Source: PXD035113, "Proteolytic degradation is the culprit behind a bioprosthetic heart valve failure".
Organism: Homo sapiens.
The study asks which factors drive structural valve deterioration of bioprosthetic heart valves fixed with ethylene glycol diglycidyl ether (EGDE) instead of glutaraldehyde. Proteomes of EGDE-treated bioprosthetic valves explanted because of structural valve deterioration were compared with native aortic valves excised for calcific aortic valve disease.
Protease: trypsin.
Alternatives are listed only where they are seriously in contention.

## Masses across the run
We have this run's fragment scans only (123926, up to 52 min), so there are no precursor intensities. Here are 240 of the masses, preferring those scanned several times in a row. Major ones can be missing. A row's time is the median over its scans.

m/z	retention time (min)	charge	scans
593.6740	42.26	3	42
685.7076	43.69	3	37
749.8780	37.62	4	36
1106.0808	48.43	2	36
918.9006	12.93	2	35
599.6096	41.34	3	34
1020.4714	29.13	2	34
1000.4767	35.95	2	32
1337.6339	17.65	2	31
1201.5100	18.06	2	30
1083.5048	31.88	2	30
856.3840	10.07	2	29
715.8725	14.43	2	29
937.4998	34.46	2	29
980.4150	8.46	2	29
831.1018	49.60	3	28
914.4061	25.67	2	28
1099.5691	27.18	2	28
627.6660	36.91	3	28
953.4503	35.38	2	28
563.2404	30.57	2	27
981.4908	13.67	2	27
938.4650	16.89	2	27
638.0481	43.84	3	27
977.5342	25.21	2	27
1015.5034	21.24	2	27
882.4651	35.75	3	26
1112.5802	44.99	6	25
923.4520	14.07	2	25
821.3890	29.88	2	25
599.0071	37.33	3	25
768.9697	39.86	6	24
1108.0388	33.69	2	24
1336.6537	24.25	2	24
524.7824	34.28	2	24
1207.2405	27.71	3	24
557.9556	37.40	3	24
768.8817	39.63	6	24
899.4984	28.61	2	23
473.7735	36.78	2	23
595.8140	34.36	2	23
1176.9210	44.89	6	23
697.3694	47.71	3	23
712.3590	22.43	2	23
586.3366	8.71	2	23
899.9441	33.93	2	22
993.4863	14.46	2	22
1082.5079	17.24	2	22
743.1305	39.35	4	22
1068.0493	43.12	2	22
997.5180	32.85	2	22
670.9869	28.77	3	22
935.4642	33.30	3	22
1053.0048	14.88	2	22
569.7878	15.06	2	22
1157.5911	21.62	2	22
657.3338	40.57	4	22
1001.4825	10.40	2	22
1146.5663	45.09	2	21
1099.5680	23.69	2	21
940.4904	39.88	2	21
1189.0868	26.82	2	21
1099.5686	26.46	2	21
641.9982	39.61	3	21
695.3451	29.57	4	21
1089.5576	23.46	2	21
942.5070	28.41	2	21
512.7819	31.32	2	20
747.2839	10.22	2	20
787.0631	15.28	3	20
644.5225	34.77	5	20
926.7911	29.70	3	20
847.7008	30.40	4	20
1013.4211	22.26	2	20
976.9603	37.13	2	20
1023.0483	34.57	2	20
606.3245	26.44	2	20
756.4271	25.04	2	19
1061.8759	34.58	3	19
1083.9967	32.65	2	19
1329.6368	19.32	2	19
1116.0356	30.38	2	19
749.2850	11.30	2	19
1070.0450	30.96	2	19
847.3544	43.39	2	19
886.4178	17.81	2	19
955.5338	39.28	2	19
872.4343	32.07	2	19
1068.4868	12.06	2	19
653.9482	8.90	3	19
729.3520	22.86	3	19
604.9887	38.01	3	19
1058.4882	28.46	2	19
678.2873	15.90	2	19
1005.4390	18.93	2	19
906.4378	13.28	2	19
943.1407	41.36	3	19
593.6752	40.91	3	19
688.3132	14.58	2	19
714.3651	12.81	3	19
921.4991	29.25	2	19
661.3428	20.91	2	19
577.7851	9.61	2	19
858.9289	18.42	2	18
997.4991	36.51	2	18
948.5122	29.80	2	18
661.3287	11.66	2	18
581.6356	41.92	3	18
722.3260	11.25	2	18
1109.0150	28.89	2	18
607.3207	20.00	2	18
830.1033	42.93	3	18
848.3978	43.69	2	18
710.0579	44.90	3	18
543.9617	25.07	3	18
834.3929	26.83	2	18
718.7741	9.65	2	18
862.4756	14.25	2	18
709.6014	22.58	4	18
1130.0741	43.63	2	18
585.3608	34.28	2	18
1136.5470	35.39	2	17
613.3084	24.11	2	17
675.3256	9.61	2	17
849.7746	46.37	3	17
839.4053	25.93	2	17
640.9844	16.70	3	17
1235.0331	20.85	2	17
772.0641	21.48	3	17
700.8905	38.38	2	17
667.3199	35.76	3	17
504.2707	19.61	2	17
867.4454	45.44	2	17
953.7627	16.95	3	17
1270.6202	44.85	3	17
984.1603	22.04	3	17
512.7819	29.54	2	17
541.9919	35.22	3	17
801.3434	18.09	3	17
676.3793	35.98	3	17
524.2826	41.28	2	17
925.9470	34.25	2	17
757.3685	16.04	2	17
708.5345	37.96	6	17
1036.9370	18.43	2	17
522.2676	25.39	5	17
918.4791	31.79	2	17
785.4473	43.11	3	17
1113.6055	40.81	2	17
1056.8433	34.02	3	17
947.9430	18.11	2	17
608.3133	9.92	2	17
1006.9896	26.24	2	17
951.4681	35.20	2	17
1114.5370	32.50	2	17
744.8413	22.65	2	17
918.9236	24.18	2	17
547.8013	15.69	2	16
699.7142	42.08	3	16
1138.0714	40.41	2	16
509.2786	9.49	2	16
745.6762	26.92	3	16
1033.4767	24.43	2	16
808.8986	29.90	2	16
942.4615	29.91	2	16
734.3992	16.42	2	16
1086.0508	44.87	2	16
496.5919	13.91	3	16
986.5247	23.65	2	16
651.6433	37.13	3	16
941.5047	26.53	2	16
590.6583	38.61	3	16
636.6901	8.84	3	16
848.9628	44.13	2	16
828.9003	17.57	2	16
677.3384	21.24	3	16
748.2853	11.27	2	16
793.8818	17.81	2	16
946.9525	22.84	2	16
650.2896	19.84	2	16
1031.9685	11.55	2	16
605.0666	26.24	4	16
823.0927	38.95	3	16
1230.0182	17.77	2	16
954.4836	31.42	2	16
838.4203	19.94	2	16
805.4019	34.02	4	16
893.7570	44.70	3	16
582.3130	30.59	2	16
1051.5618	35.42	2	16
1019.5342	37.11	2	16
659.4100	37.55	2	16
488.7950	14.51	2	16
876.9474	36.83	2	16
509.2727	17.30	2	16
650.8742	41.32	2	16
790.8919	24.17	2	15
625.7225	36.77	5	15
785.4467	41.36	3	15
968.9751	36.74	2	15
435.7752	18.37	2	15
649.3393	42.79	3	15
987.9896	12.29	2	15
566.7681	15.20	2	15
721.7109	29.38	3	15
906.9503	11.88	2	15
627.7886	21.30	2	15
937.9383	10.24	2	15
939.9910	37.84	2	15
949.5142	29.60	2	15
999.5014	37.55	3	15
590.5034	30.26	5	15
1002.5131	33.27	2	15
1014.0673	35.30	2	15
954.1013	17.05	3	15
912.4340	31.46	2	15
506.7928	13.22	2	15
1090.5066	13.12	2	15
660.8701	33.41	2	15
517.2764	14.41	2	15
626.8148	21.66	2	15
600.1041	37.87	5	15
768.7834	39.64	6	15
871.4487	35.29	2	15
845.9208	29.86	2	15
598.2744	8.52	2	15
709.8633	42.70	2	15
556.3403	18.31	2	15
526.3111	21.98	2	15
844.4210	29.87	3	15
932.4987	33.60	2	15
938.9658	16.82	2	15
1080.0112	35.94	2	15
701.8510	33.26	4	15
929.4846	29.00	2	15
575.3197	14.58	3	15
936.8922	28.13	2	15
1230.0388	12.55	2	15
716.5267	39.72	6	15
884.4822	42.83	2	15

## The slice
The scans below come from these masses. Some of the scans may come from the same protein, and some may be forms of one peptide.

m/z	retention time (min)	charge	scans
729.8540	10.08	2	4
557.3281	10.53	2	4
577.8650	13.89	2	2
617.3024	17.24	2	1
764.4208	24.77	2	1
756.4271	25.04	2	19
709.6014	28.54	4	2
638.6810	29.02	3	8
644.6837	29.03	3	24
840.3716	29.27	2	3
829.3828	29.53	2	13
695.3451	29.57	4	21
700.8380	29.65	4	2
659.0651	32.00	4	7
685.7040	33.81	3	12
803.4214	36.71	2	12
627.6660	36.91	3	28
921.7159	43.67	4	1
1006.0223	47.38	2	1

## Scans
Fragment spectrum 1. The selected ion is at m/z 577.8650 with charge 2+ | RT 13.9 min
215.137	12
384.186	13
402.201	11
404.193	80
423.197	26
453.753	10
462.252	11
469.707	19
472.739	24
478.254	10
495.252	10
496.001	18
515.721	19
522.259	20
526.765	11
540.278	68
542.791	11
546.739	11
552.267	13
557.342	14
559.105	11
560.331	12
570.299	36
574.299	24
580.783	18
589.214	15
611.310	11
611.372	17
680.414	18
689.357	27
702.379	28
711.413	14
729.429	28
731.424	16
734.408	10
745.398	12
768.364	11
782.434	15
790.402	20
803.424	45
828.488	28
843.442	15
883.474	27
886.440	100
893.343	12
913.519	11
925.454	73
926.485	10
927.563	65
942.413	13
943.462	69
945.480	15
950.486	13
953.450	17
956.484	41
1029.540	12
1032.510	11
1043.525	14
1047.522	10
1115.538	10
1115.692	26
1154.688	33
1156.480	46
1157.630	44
Likeliest peptide: VKVVTAPATIR
How sure: probable, 90%
Other contenders: none close
Protein: Matrix-remodeling-associated protein 5 (MXRA5, Q9NR99)
Assigned peaks:
215.137	12	?
384.186	13	?
402.201	11	?
404.193	80	?
423.197	26	?
453.753	10	?
462.252	11	?
469.707	19	?
472.739	24	?
478.254	10	?
495.252	10	?
496.001	18	?
515.721	19	?
522.259	20	?
526.765	11	?
540.278	68	?
542.791	11	?
546.739	11	?
552.267	13	?
557.342	14	y5
559.105	11	?
560.331	12	?
570.299	36	?
574.299	24	?
580.783	18	?
589.214	15	?
611.310	11	?
611.372	17	?
680.414	18	?
689.357	27	?
702.379	28	?
711.413	14	y7-H2O
729.429	28	y7
731.424	16	?
734.408	10	?
745.398	12	?
768.364	11	?
782.434	15	?
790.402	20	?
803.424	45	?
828.488	28	y8
843.442	15	?
883.474	27	?
886.440	100	?
893.343	12	?
913.519	11	?
925.454	73	?
926.485	10	?
927.563	65	y9
942.413	13	?
943.462	69	?
945.480	15	?
950.486	13	?
953.450	17	?
956.484	41	?
1029.540	12	?
1032.510	11	?
1043.525	14	?
1047.522	10	?
1115.538	10	?
1115.692	26	?
1154.688	33	?
1156.480	46	?
1157.630	44	?

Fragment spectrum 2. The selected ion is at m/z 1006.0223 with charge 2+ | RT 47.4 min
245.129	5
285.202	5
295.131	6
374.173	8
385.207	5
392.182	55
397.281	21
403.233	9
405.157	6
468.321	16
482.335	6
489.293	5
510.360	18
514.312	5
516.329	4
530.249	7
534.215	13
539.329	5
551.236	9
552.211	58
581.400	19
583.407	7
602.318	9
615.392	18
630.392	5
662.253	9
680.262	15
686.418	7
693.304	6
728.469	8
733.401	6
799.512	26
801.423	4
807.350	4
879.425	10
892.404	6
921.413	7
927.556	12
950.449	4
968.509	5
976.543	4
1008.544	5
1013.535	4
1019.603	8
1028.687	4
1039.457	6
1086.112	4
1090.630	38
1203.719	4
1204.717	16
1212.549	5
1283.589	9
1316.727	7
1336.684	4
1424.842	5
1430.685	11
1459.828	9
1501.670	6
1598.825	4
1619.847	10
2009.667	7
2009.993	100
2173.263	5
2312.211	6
Likeliest peptide: ALVLIAFAQYLQQC(cam)PFE
How sure: confident, 99%
Other contenders: none close
Protein: Albumin (ALB, P02768)
Assigned peaks:
245.129	5	int. PF
285.202	5	?
295.131	6	y2
374.173	8	y3-H2O
385.207	5	?
392.182	55	y3
397.281	21	b4
403.233	9	int. IAFA
405.157	6	int. C(cam)PF
468.321	16	?
482.335	6	?
489.293	5	?
510.360	18	b5
514.312	5	?
516.329	4	?
530.249	7	?
534.215	13	?
539.329	5	?
551.236	9	?
552.211	58	y4
581.400	19	b6
583.407	7	?
602.318	9	?
615.392	18	?
630.392	5	?
662.253	9	y5-H2O
680.262	15	y5
686.418	7	?
693.304	6	?
728.469	8	b7
733.401	6	?
799.512	26	b8
801.423	4	?
807.350	4	?
879.425	10	?
892.404	6	?
921.413	7	y7
927.556	12	b9
950.449	4	?
968.509	5	?
976.543	4	?
1008.544	5	?
1013.535	4	?
1019.603	8	?
1028.687	4	?
1039.457	6	?
1086.112	4	?
1090.630	38	b10
1203.719	4	b11
1204.717	16	?
1212.549	5	y9
1283.589	9	y10
1316.727	7	?
1336.684	4	?
1424.842	5	?
1430.685	11	?
1459.828	9	b13
1501.670	6	y12
1598.825	4	?
1619.847	10	b14
2009.667	7	?
2009.993	100	?
2173.263	5	?
2312.211	6	?

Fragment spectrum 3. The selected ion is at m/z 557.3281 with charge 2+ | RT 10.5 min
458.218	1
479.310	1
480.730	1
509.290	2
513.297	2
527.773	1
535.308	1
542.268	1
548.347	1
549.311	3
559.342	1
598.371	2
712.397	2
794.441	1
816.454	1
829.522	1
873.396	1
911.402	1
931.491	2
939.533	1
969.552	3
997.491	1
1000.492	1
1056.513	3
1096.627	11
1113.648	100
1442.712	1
Likeliest peptide: RTVQLNVQR
How sure: probable, 90%
Other contenders: none close
Protein: Matrix-remodeling-associated protein 5 (MXRA5, Q9NR99)
Assigned peaks:
458.218	1	?
479.310	1	?
480.730	1	?
509.290	2	?
513.297	2	?
527.773	1	?
535.308	1	?
542.268	1	?
548.347	1	?
549.311	3	?
559.342	1	?
598.371	2	b5
712.397	2	b6
794.441	1	b7-NH3
816.454	1	?
829.522	1	?
873.396	1	?
911.402	1	?
931.491	2	?
939.533	1	b8
969.552	3	?
997.491	1	?
1000.492	1	?
1056.513	3	?
1096.627	11	?
1113.648	100	prec
1442.712	1	?

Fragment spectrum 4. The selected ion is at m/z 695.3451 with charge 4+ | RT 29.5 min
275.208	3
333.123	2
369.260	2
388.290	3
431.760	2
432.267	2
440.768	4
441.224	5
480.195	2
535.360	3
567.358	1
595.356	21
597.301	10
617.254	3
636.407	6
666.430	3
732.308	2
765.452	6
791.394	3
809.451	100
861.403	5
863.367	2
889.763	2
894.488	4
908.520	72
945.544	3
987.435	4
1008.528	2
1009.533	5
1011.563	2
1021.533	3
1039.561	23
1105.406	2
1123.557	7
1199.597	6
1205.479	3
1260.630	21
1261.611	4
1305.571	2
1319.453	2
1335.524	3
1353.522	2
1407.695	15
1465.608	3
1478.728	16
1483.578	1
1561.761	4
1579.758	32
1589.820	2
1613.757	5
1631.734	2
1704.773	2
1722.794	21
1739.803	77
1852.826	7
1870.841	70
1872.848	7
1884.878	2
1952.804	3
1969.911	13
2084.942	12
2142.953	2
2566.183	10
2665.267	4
Likeliest peptide: LVRPEVDVMC(cam)TAFHDNEETFLKK
How sure: confident, 99%
Other contenders: none close
Protein: Albumin (ALB, P02768)
Assigned peaks:
275.208	3	y2
333.123	2	int. C(cam)TA
369.260	2	b3
388.290	3	y3
431.760	2	?
432.267	2	?
440.768	4	?
441.224	5	?
480.195	2	?
535.360	3	y4
567.358	1	a5
595.356	21	b5
597.301	10	?
617.254	3	?
636.407	6	y5
666.430	3	?
732.308	2	?
765.452	6	y6
791.394	3	?
809.451	100	b7
861.403	5	y14-H2O++
863.367	2	?
889.763	2	?
894.488	4	y7
908.520	72	b8
945.544	3	?
987.435	4	?
1008.528	2	y8
1009.533	5	?
1011.563	2	a9
1021.533	3	?
1039.561	23	b9
1105.406	2	?
1123.557	7	y9
1199.597	6	b10
1205.479	3	?
1260.630	21	y10
1261.611	4	?
1305.571	2	?
1319.453	2	?
1335.524	3	?
1353.522	2	?
1407.695	15	y11
1465.608	3	?
1478.728	16	y12
1483.578	1	?
1561.761	4	y13-H2O
1579.758	32	y13
1589.820	2	?
1613.757	5	?
1631.734	2	?
1704.773	2	?
1722.794	21	y14-NH3
1739.803	77	y14
1852.826	7	y15-H2O
1870.841	70	y15
1872.848	7	?
1884.878	2	b16
1952.804	3	?
1969.911	13	y16
2084.942	12	y17
2142.953	2	b18
2566.183	10	y21
2665.267	4	y22

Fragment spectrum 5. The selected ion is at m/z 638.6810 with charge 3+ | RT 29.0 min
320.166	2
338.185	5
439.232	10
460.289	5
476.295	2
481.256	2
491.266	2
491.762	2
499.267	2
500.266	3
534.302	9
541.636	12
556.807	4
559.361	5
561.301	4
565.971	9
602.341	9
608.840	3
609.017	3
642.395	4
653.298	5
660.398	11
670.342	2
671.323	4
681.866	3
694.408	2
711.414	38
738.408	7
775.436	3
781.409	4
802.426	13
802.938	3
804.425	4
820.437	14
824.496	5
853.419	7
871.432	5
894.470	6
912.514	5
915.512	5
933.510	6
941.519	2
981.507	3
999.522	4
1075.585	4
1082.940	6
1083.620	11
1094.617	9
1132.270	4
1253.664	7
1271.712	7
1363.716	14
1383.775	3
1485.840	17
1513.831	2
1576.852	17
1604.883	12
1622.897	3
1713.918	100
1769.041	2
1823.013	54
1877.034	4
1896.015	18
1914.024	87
Likeliest peptide: unknown

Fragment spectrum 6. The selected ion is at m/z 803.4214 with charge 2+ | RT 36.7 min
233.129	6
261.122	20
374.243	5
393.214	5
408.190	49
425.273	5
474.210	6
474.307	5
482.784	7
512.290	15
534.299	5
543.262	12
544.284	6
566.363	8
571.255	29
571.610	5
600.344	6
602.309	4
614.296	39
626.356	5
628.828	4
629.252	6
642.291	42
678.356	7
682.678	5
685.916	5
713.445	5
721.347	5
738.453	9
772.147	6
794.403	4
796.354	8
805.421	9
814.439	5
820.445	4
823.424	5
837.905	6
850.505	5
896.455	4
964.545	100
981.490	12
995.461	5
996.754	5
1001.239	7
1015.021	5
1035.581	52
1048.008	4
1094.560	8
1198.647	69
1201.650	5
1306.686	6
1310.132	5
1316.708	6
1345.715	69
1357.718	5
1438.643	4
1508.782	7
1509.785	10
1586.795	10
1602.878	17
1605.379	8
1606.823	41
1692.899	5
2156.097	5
Likeliest peptide: PYFYAPELLFFAK
How sure: confident, 99%
Other contenders: none close
Protein: Albumin (ALB, P02768)
Assigned peaks:
233.129	6	a2
261.122	20	b2
374.243	5	int. LLF
393.214	5	?
408.190	49	b3
425.273	5	?
474.210	6	?
474.307	5	?
482.784	7	y8++
512.290	15	y4
534.299	5	?
543.262	12	a4
544.284	6	?
566.363	8	?
571.255	29	b4
571.610	5	?
600.344	6	?
602.309	4	?
614.296	39	a5
626.356	5	?
628.828	4	?
629.252	6	?
642.291	42	b5
678.356	7	?
682.678	5	?
685.916	5	?
713.445	5	?
721.347	5	?
738.453	9	y6
772.147	6	?
794.403	4	prec-H2O++
796.354	8	?
805.421	9	?
814.439	5	?
820.445	4	?
823.424	5	?
837.905	6	?
850.505	5	?
896.455	4	?
964.545	100	y8
981.490	12	?
995.461	5	?
996.754	5	?
1001.239	7	?
1015.021	5	?
1035.581	52	y9
1048.008	4	?
1094.560	8	b9
1198.647	69	y10
1201.650	5	?
1306.686	6	?
1310.132	5	?
1316.708	6	?
1345.715	69	y11
1357.718	5	?
1438.643	4	?
1508.782	7	y12
1509.785	10	y12 isotope
1586.795	10	?
1602.878	17	?
1605.379	8	?
1606.823	41	?
1692.899	5	?
2156.097	5	?

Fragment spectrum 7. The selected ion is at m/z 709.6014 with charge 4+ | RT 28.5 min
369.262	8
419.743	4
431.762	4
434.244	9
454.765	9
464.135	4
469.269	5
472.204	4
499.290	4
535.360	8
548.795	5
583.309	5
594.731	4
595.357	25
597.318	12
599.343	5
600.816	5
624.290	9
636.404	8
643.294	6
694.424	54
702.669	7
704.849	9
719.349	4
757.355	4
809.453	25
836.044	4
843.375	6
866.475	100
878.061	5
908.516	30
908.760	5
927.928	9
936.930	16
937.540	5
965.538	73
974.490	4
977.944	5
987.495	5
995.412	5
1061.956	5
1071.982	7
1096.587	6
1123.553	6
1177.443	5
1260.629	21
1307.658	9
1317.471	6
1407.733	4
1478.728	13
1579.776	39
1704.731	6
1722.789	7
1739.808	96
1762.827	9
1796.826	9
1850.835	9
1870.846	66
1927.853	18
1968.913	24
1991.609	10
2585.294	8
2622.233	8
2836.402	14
Likeliest peptide: LVRPEVDVM(cam)C(cam)TAFHDNEETFLKK
How sure: possible, 40%
Other contenders: LVRPEVD(cam)VMC(cam)TAFHDNEETFLKK - unlikely, 35%; another sequence or form - unlikely, 25%
The peaks do not settle the modification site.
Protein: Albumin (ALB, P02768), if the peptide is right
Assigned peaks, taking the likeliest candidate:
369.262	8	b3
419.743	4	?
431.762	4	?
434.244	9	?
454.765	9	b8++
464.135	4	?
469.269	5	?
472.204	4	?
499.290	4	?
535.360	8	y4
548.795	5	b9++
583.309	5	?
594.731	4	?
595.357	25	b5
597.318	12	?
599.343	5	?
600.816	5	?
624.290	9	?
636.404	8	y5
643.294	6	y15+++
694.424	54	b6
702.669	7	?
704.849	9	?
719.349	4	?
757.355	4	?
809.453	25	b7
836.044	4	?
843.375	6	?
866.475	100	?
878.061	5	?
908.516	30	b8
908.760	5	?
927.928	9	?
936.930	16	?
937.540	5	?
965.538	73	?
974.490	4	?
977.944	5	?
987.495	5	?
995.412	5	?
1061.956	5	?
1071.982	7	?
1096.587	6	b9
1123.553	6	y9
1177.443	5	?
1260.629	21	y10
1307.658	9	?
1317.471	6	?
1407.733	4	?
1478.728	13	y12
1579.776	39	y13
1704.731	6	?
1722.789	7	y14-NH3
1739.808	96	y14
1762.827	9	?
1796.826	9	?
1850.835	9	?
1870.846	66	?
1927.853	18	y15
1968.913	24	?
1991.609	10	?
2585.294	8	?
2622.233	8	?
2836.402	14	?

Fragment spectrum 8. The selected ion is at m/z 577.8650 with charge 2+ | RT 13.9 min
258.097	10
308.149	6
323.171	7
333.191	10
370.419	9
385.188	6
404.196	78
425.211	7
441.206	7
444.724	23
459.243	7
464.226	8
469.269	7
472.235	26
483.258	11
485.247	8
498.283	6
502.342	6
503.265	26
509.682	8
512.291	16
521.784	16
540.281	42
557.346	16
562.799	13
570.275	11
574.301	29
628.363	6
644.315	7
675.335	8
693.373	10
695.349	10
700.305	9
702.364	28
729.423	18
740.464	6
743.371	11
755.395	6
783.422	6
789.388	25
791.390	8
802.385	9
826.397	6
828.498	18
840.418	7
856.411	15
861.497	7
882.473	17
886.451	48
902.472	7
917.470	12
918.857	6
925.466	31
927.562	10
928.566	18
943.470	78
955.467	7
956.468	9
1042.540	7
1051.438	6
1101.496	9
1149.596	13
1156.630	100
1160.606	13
Same precursor as scan 1 and at about the same time. Recurring here: scan 1's y5, y7, y8 and y9.
Likeliest peptide: VKVVTAPATIR
How sure: probable, 90%
Other contenders: none close
Protein: Matrix-remodeling-associated protein 5 (MXRA5, Q9NR99)
Assigned peaks:
258.097	10	?
308.149	6	?
323.171	7	?
333.191	10	?
370.419	9	?
385.188	6	?
404.196	78	?
425.211	7	?
441.206	7	?
444.724	23	?
459.243	7	?
464.226	8	?
469.269	7	?
472.235	26	?
483.258	11	?
485.247	8	?
498.283	6	?
502.342	6	?
503.265	26	?
509.682	8	?
512.291	16	?
521.784	16	?
540.281	42	?
557.346	16	y5
562.799	13	?
570.275	11	?
574.301	29	?
628.363	6	?
644.315	7	?
675.335	8	?
693.373	10	?
695.349	10	?
700.305	9	?
702.364	28	?
729.423	18	y7
740.464	6	?
743.371	11	?
755.395	6	?
783.422	6	?
789.388	25	?
791.390	8	?
802.385	9	?
826.397	6	?
828.498	18	y8
840.418	7	?
856.411	15	?
861.497	7	?
882.473	17	?
886.451	48	?
902.472	7	?
917.470	12	?
918.857	6	?
925.466	31	?
927.562	10	y9
928.566	18	?
943.470	78	?
955.467	7	?
956.468	9	?
1042.540	7	?
1051.438	6	?
1101.496	9	?
1149.596	13	?
1156.630	100	?
1160.606	13	?

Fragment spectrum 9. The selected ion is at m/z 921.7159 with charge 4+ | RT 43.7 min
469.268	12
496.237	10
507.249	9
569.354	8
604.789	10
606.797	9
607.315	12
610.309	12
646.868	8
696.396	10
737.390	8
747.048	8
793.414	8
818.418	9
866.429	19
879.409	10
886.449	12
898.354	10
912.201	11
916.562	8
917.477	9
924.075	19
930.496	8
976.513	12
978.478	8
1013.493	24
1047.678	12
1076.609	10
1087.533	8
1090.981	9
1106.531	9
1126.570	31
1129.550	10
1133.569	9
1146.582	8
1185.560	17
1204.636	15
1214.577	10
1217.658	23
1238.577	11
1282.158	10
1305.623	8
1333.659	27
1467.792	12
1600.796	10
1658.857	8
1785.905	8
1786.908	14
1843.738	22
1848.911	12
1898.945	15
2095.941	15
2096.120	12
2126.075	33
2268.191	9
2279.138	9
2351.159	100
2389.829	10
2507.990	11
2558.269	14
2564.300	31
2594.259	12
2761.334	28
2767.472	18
Likeliest peptide: VFDEFKPLVEEPQNLIKQNC(cam)ELFEQLGEYK
How sure: probable, 90%
Other contenders: none close
Protein: Albumin (ALB, P02768)
Assigned peaks:
469.268	12	?
496.237	10	y4
507.249	9	y8++
569.354	8	?
604.789	10	?
606.797	9	?
607.315	12	?
610.309	12	?
646.868	8	?
696.396	10	?
737.390	8	y6
747.048	8	?
793.414	8	?
818.418	9	?
866.429	19	y7
879.409	10	?
886.449	12	?
898.354	10	?
912.201	11	?
916.562	8	?
917.477	9	?
924.075	19	?
930.496	8	?
976.513	12	b8
978.478	8	?
1013.493	24	y8
1047.678	12	?
1076.609	10	?
1087.533	8	?
1090.981	9	?
1106.531	9	?
1126.570	31	y9
1129.550	10	?
1133.569	9	?
1146.582	8	y28+++
1185.560	17	?
1204.636	15	b10
1214.577	10	?
1217.658	23	?
1238.577	11	y10-NH3
1282.158	10	?
1305.623	8	?
1333.659	27	b11
1467.792	12	?
1600.796	10	?
1658.857	8	?
1785.905	8	b15
1786.908	14	b15 isotope
1843.738	22	?
1848.911	12	?
1898.945	15	y15
2095.941	15	?
2096.120	12	?
2126.075	33	y17
2268.191	9	?
2279.138	9	?
2351.159	100	y19
2389.829	10	?
2507.990	11	?
2558.269	14	b21
2564.300	31	?
2594.259	12	?
2761.334	28	?
2767.472	18	?

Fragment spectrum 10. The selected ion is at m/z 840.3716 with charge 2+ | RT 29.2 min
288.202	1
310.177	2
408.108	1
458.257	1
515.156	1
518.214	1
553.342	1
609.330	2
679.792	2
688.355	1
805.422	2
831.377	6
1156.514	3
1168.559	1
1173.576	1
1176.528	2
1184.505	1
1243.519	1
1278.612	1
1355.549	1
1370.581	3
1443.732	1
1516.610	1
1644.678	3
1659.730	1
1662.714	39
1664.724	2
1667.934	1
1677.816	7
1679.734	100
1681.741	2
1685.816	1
Likeliest peptide: QNC(cam)ELFEQLGEYK with a sodium ion in place of a proton (+21.982 Da); the site is not settled
How sure: unlikely, 30%
Other contenders: another sequence or form - likely, 70%
Protein: Albumin (ALB, P02768), if the peptide is right
Assigned peaks:
288.202	1	?
310.177	2	y2
408.108	1	?
458.257	1	?
515.156	1	?
518.214	1	?
553.342	1	?
609.330	2	y5
679.792	2	?
688.355	1	?
805.422	2	?
831.377	6	prec-H2O++
1156.514	3	a9
1168.559	1	?
1173.576	1	?
1176.528	2	?
1184.505	1	b9
1243.519	1	?
1278.612	1	?
1355.549	1	?
1370.581	3	b11
1443.732	1	?
1516.610	1	b12-NH3
1644.678	3	?
1659.730	1	?
1662.714	39	?
1664.724	2	?
1667.934	1	?
1677.816	7	?
1679.734	100	prec
1681.741	2	?
1685.816	1	?

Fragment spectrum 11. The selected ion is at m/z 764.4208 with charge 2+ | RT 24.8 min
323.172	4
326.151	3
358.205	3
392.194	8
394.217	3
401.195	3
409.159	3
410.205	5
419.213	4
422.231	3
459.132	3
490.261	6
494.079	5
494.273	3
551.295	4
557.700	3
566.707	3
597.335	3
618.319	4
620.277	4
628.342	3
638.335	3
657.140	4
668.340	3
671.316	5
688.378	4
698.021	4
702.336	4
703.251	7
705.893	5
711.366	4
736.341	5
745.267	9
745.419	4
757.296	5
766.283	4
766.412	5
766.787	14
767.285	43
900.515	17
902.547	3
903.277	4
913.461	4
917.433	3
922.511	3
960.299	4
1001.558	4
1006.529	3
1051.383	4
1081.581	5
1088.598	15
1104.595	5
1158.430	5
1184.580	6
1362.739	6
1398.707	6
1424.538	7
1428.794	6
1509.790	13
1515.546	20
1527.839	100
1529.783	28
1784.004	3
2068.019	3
Likeliest peptide: VP(ox)QVSTPTLVEVSR
How sure: possible, 40%
Other contenders: another sequence or form - possible, 60%
Protein: Albumin (ALB, P02768), if the peptide is right
Assigned peaks:
323.172	4	b3-H2O
326.151	3	?
358.205	3	?
392.194	8	?
394.217	3	?
401.195	3	?
409.159	3	?
410.205	5	?
419.213	4	?
422.231	3	?
459.132	3	?
490.261	6	y4
494.079	5	?
494.273	3	?
551.295	4	?
557.700	3	?
566.707	3	?
597.335	3	?
618.319	4	?
620.277	4	?
628.342	3	b6
638.335	3	?
657.140	4	?
668.340	3	?
671.316	5	?
688.378	4	?
698.021	4	?
702.336	4	?
703.251	7	?
705.893	5	y13-H2O++
711.366	4	?
736.341	5	?
745.267	9	?
745.419	4	?
757.296	5	?
766.283	4	?
766.412	5	?
766.787	14	?
767.285	43	?
900.515	17	y8
902.547	3	?
903.277	4	?
913.461	4	?
917.433	3	?
922.511	3	?
960.299	4	?
1001.558	4	y9
1006.529	3	?
1051.383	4	?
1081.581	5	?
1088.598	15	y10
1104.595	5	?
1158.430	5	?
1184.580	6	?
1362.739	6	?
1398.707	6	?
1424.538	7	?
1428.794	6	y13
1509.790	13	?
1515.546	20	?
1527.839	100	prec
1529.783	28	?
1784.004	3	?
2068.019	3	?

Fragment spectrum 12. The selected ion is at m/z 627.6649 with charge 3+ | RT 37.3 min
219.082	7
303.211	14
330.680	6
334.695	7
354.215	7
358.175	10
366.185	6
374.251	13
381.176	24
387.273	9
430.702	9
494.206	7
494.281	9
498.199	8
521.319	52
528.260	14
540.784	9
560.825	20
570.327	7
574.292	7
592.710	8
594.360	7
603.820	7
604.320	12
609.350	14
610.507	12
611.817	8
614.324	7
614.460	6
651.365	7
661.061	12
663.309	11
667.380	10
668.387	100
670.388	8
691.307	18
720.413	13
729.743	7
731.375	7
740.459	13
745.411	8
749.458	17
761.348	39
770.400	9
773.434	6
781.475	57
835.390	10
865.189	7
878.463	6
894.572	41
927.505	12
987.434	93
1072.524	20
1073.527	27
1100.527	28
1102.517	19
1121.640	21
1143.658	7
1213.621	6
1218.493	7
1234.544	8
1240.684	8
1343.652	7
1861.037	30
Likeliest peptide: no confident match

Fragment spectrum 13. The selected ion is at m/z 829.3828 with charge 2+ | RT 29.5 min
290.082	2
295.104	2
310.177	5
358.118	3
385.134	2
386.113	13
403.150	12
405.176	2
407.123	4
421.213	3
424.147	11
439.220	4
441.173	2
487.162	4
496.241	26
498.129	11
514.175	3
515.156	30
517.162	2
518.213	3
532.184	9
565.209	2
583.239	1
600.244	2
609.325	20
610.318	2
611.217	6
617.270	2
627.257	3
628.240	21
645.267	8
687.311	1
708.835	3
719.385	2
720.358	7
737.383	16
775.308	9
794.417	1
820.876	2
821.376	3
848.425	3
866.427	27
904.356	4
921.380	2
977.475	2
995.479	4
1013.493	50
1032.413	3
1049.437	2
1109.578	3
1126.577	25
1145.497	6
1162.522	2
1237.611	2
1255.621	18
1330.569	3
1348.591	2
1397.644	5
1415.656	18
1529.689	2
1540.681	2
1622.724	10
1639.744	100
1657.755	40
Compared with scan 9, the neutral mass is about 2026.08 Da lighter. Shared peaks include scan 9's y4, y6, y7, y8 and y9. Moved by the same mass: that scan's b21 to 532.184 (b4 here).
Likeliest peptide: QNC(cam)ELFEQLGEYK
How sure: confident, 99%
Other contenders: none close
Protein: Albumin (ALB, P02768)
Assigned peaks:
290.082	2	int. C(cam)E
295.104	2	?
310.177	5	y2
358.118	3	?
385.134	2	b3-H2O
386.113	13	b3-NH3
403.150	12	?
405.176	2	int. FEQ
407.123	4	?
421.213	3	y3-H2O
424.147	11	?
439.220	4	y3
441.173	2	?
487.162	4	?
496.241	26	y4
498.129	11	?
514.175	3	b4-H2O
515.156	30	b4-NH3
517.162	2	?
518.213	3	?
532.184	9	b4
565.209	2	?
583.239	1	?
600.244	2	?
609.325	20	y5
610.318	2	?
611.217	6	?
617.270	2	a5
627.257	3	b5-H2O
628.240	21	b5-NH3
645.267	8	b5
687.311	1	?
708.835	3	?
719.385	2	?
720.358	7	y6-NH3
737.383	16	y6
775.308	9	b6-NH3
794.417	1	?
820.876	2	prec-NH3++
821.376	3	prec-NH3++ isotope
848.425	3	?
866.427	27	y7
904.356	4	b7-NH3
921.380	2	b7
977.475	2	?
995.479	4	y8-H2O
1013.493	50	y8
1032.413	3	b8-NH3
1049.437	2	b8
1109.578	3	?
1126.577	25	y9
1145.497	6	b9-NH3
1162.522	2	b9
1237.611	2	y10-H2O
1255.621	18	y10
1330.569	3	b11-H2O
1348.591	2	b11
1397.644	5	y11-H2O
1415.656	18	y11
1529.689	2	y12
1540.681	2	?
1622.724	10	?
1639.744	100	?
1657.755	40	prec

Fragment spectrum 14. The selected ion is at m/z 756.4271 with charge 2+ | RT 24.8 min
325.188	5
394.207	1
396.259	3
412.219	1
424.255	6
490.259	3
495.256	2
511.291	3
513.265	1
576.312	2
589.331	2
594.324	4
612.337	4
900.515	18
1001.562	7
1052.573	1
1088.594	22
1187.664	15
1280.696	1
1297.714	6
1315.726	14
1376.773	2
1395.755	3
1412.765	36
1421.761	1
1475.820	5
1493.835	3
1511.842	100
Likeliest peptide: VPQVSTPTLVEVSR
How sure: confident, 99%
Other contenders: none close
Protein: Albumin (ALB, P02768)
Assigned peaks:
325.188	5	b3
394.207	1	?
396.259	3	a4
412.219	1	int. PQVS
424.255	6	b4
490.259	3	y4
495.256	2	?
511.291	3	b5
513.265	1	int. PQVST
576.312	2	?
589.331	2	y5
594.324	4	y11++
612.337	4	b6
900.515	18	y8
1001.562	7	y9
1052.573	1	?
1088.594	22	y10
1187.664	15	y11
1280.696	1	?
1297.714	6	y12-H2O
1315.726	14	y12
1376.773	2	?
1395.755	3	y13-NH3
1412.765	36	y13
1421.761	1	?
1475.820	5	?
1493.835	3	?
1511.842	100	prec

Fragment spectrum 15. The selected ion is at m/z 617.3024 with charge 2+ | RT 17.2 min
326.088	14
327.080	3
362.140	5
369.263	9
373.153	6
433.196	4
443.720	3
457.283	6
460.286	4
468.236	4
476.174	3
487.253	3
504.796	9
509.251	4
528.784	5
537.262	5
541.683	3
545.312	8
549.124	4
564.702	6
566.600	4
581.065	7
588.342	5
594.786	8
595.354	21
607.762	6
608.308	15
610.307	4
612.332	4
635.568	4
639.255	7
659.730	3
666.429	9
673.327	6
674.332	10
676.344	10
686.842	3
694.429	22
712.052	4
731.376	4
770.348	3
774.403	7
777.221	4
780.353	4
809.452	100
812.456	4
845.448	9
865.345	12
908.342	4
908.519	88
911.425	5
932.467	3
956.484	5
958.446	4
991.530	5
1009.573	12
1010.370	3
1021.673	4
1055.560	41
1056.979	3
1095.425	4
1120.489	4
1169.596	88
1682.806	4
Relative to scan 4, this peptide measures about 1544.76 Da lighter. Recurring here: that scan's b3, b5, b7 and b8. Moved by the same mass: that scan's y15 to 326.088 (y2 here).
Likeliest peptide: LVRPEVDVM(ox)C(cam)
How sure: confident, 99%
Other contenders: none close
Protein: Albumin (ALB, P02768)
Assigned peaks:
326.088	14	y2
327.080	3	?
362.140	5	int. DVM(ox)
369.263	9	b3
373.153	6	?
433.196	4	?
443.720	3	?
457.283	6	?
460.286	4	?
468.236	4	?
476.174	3	?
487.253	3	?
504.796	9	?
509.251	4	?
528.784	5	?
537.262	5	?
541.683	3	?
545.312	8	?
549.124	4	?
564.702	6	?
566.600	4	?
581.065	7	?
588.342	5	?
594.786	8	?
595.354	21	b5
607.762	6	?
608.308	15	prec-H2O++
610.307	4	?
612.332	4	?
635.568	4	?
639.255	7	y5
659.730	3	?
666.429	9	a6
673.327	6	?
674.332	10	?
676.344	10	?
686.842	3	?
694.429	22	b6
712.052	4	?
731.376	4	?
770.348	3	?
774.403	7	?
777.221	4	?
780.353	4	?
809.452	100	b7
812.456	4	?
845.448	9	?
865.345	12	y7
908.342	4	?
908.519	88	b8
911.425	5	?
932.467	3	?
956.484	5	?
958.446	4	?
991.530	5	?
1009.573	12	?
1010.370	3	?
1021.673	4	?
1055.560	41	b9
1056.979	3	?
1095.425	4	?
1120.489	4	?
1169.596	88	?
1682.806	4	?

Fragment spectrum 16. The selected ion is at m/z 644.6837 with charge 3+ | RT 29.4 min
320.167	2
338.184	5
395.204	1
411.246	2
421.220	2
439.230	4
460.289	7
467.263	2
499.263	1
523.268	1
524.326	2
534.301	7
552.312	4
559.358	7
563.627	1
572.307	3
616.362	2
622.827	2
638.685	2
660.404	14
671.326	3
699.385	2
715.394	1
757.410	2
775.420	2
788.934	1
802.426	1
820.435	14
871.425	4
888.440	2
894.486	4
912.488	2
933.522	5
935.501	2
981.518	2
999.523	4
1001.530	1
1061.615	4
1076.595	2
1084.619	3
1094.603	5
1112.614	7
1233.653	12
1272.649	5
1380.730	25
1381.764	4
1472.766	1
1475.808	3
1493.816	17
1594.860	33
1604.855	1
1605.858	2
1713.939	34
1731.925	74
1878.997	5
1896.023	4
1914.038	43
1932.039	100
Likeliest peptide: SLHTLFGDKLC(cam)TVATLR
How sure: confident, 99%
Other contenders: none close
Protein: Albumin (ALB, P02768)
Assigned peaks:
320.167	2	b3-H2O
338.184	5	b3
395.204	1	?
411.246	2	?
421.220	2	b4-H2O
439.230	4	b4
460.289	7	y4
467.263	2	y8++
499.263	1	int. HTLF
523.268	1	?
524.326	2	?
534.301	7	b5-H2O
552.312	4	b5
559.358	7	y5
563.627	1	?
572.307	3	?
616.362	2	?
622.827	2	?
638.685	2	prec-H2O+++
660.404	14	y6
671.326	3	?
699.385	2	b6
715.394	1	?
757.410	2	?
775.420	2	?
788.934	1	y14-H2O++
802.426	1	y7-H2O
820.435	14	y7
871.425	4	b8
888.440	2	?
894.486	4	?
912.488	2	?
933.522	5	y8
935.501	2	?
981.518	2	b9-H2O
999.523	4	b9
1001.530	1	?
1061.615	4	y9
1076.595	2	?
1084.619	3	a10
1094.603	5	b10-H2O
1112.614	7	b10
1233.653	12	y11
1272.649	5	b11
1380.730	25	y12
1381.764	4	?
1472.766	1	b13
1475.808	3	y13-H2O
1493.816	17	y13
1594.860	33	y14
1604.855	1	?
1605.858	2	?
1713.939	34	?
1731.925	74	y15
1878.997	5	?
1896.023	4	?
1914.038	43	?
1932.039	100	prec

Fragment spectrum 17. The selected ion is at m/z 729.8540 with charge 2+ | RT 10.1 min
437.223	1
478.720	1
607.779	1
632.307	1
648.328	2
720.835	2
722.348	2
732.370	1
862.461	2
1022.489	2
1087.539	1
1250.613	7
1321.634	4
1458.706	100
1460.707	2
Likeliest peptide: HADIC(cam)TLSEKER
How sure: probable, 90%
Other contenders: none close
Protein: Albumin (ALB, P02768)
Assigned peaks:
437.223	1	?
478.720	1	?
607.779	1	?
632.307	1	?
648.328	2	y5
720.835	2	?
722.348	2	?
732.370	1	?
862.461	2	y7
1022.489	2	y8
1087.539	1	?
1250.613	7	y10
1321.634	4	y11
1458.706	100	?
1460.707	2	?

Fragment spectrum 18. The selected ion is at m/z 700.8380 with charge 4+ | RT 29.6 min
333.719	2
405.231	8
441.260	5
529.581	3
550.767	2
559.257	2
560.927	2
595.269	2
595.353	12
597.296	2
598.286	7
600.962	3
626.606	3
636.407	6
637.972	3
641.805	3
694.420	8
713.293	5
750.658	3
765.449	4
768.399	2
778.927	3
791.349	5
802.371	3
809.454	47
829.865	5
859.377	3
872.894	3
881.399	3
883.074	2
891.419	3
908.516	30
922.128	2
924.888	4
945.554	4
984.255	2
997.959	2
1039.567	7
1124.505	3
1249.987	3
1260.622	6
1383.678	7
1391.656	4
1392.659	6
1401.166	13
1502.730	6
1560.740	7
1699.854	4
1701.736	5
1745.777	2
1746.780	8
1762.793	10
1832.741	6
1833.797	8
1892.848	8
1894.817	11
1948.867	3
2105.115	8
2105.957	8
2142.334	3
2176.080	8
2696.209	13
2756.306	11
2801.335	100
Likeliest peptide: LVRPEVDVMC(cam)TAFHDNEETFLKK, carrying a sodium ion in place of a proton (+21.982 Da) at an undetermined site
How sure: possible, 40%
Other contenders: another sequence or form - possible, 60%
Protein: Albumin (ALB, P02768), if the peptide is right
Assigned peaks:
333.719	2	?
405.231	8	b7++
441.260	5	?
529.581	3	?
550.767	2	?
559.257	2	?
560.927	2	?
595.269	2	?
595.353	12	b5
597.296	2	?
598.286	7	b15+++
600.962	3	?
626.606	3	?
636.407	6	y5
637.972	3	?
641.805	3	y10++
694.420	8	b6
713.293	5	?
750.658	3	?
765.449	4	y6
768.399	2	?
778.927	3	?
791.349	5	?
802.371	3	?
809.454	47	b7
829.865	5	?
859.377	3	?
872.894	3	y14-NH3++
881.399	3	y14++
883.074	2	?
891.419	3	?
908.516	30	b8
922.128	2	?
924.888	4	?
945.554	4	?
984.255	2	?
997.959	2	?
1039.567	7	b9
1124.505	3	b19-H2O++
1249.987	3	?
1260.622	6	?
1383.678	7	?
1391.656	4	?
1392.659	6	?
1401.166	13	?
1502.730	6	?
1560.740	7	?
1699.854	4	?
1701.736	5	?
1745.777	2	?
1746.780	8	?
1762.793	10	?
1832.741	6	?
1833.797	8	?
1892.848	8	y15
1894.817	11	?
1948.867	3	?
2105.115	8	?
2105.957	8	?
2142.334	3	?
2176.080	8	?
2696.209	13	?
2756.306	11	?
2801.335	100	?

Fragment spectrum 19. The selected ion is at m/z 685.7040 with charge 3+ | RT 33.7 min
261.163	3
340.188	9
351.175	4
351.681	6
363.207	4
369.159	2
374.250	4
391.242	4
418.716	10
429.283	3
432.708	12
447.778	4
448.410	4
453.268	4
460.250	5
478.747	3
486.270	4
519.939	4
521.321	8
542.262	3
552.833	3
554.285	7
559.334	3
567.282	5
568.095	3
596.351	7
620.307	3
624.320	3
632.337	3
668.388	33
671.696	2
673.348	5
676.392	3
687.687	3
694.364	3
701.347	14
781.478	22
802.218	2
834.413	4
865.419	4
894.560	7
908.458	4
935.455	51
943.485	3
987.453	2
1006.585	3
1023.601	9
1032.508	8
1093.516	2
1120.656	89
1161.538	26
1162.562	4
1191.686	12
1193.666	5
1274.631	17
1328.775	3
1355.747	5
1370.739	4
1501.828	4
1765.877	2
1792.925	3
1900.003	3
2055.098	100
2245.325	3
Likeliest peptide: RHPYFYAPELLFFAKR
How sure: confident, 99%
Other contenders: none close
Protein: Albumin (ALB, P02768)
Assigned peaks:
261.163	3	y4++
340.188	9	int. PEL
351.175	4	b5++
351.681	6	?
363.207	4	?
369.159	2	?
374.250	4	y3
391.242	4	y6++
418.716	10	?
429.283	3	?
432.708	12	b6++
447.778	4	y7++
448.410	4	?
453.268	4	?
460.250	5	?
478.747	3	?
486.270	4	?
519.939	4	?
521.321	8	y4
542.262	3	?
552.833	3	?
554.285	7	b4
559.334	3	?
567.282	5	?
568.095	3	?
596.351	7	y10++
620.307	3	?
624.320	3	?
632.337	3	?
668.388	33	y5
671.696	2	?
673.348	5	?
676.392	3	?
687.687	3	?
694.364	3	b11++
701.347	14	b5
781.478	22	y6
802.218	2	?
834.413	4	?
865.419	4	?
894.560	7	y7
908.458	4	?
935.455	51	b7
943.485	3	?
987.453	2	?
1006.585	3	y8-NH3
1023.601	9	y8
1032.508	8	b8
1093.516	2	?
1120.656	89	y9
1161.538	26	b9
1162.562	4	?
1191.686	12	y10
1193.666	5	?
1274.631	17	b10
1328.775	3	?
1355.747	5	?
1370.739	4	?
1501.828	4	y12
1765.877	2	?
1792.925	3	?
1900.003	3	?
2055.098	100	prec
2245.325	3	?

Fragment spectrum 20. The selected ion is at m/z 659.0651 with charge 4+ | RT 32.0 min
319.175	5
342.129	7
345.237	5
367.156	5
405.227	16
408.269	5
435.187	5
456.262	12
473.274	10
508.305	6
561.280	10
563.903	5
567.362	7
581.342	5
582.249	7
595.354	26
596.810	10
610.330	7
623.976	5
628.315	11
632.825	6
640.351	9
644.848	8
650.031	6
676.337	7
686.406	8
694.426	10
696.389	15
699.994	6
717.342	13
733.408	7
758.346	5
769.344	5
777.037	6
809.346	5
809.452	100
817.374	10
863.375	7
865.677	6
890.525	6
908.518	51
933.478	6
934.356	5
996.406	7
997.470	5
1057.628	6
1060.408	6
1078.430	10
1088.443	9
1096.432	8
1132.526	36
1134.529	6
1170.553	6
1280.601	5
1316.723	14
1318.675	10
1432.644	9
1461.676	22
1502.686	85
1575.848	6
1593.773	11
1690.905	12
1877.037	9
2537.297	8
Likeliest peptide: unassigned

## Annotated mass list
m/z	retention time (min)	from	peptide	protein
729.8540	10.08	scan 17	HADIC(cam)TLSEKER	ALB
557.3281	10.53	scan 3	RTVQLNVQR	MXRA5
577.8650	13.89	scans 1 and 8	VKVVTAPATIR	MXRA5
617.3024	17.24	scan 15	LVRPEVDVM(ox)C(cam)	ALB
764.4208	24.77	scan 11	VP(ox)QVSTPTLVEVSR (only a guess)	ALB, if the peptide is right
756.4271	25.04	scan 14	VPQVSTPTLVEVSR	ALB
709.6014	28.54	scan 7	LVRPEVDVM(cam)C(cam)TAFHDNEETFLKK (only a guess)	ALB, if the peptide is right
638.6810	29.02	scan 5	unknown	-
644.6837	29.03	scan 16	SLHTLFGDKLC(cam)TVATLR	ALB
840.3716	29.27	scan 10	QNC(cam)ELFEQLGEYK, carrying a sodium ion in place of a proton (+21.982 Da) at an undetermined site (only a guess)	ALB, if the peptide is right
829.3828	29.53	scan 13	QNC(cam)ELFEQLGEYK	ALB
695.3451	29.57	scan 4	LVRPEVDVMC(cam)TAFHDNEETFLKK	ALB
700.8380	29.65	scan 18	LVRPEVDVMC(cam)TAFHDNEETFLKK with a sodium ion in place of a proton (+21.982 Da) (unlocalised) (only a guess)	ALB, if the peptide is right
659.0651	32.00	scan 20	unknown	-
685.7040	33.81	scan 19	RHPYFYAPELLFFAKR	ALB
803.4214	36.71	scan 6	PYFYAPELLFFAK	ALB
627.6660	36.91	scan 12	unknown	-
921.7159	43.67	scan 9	VFDEFKPLVEEPQNLIKQNC(cam)ELFEQLGEYK	ALB
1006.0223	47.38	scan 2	ALVLIAFAQYLQQC(cam)PFE	ALB

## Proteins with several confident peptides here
- Scans 1, 3 and 8: 2 peptides of Matrix-remodeling-associated protein 5 (MXRA5, Q9NR99). These scans cover residues 2133-2141 and 2339-2349 of its 2828 residues.
- Scans 2, 4, 6, 9, 13, 14, 15, 16, 17 and 19: 10 peptides of Albumin (ALB, P02768). These scans cover residues 45-61, 89-105, 139-161, 169-184, 397-426, 439-452 and 534-545 of its 609 residues. Scans 7, 10, 11 and 18 may belong here too.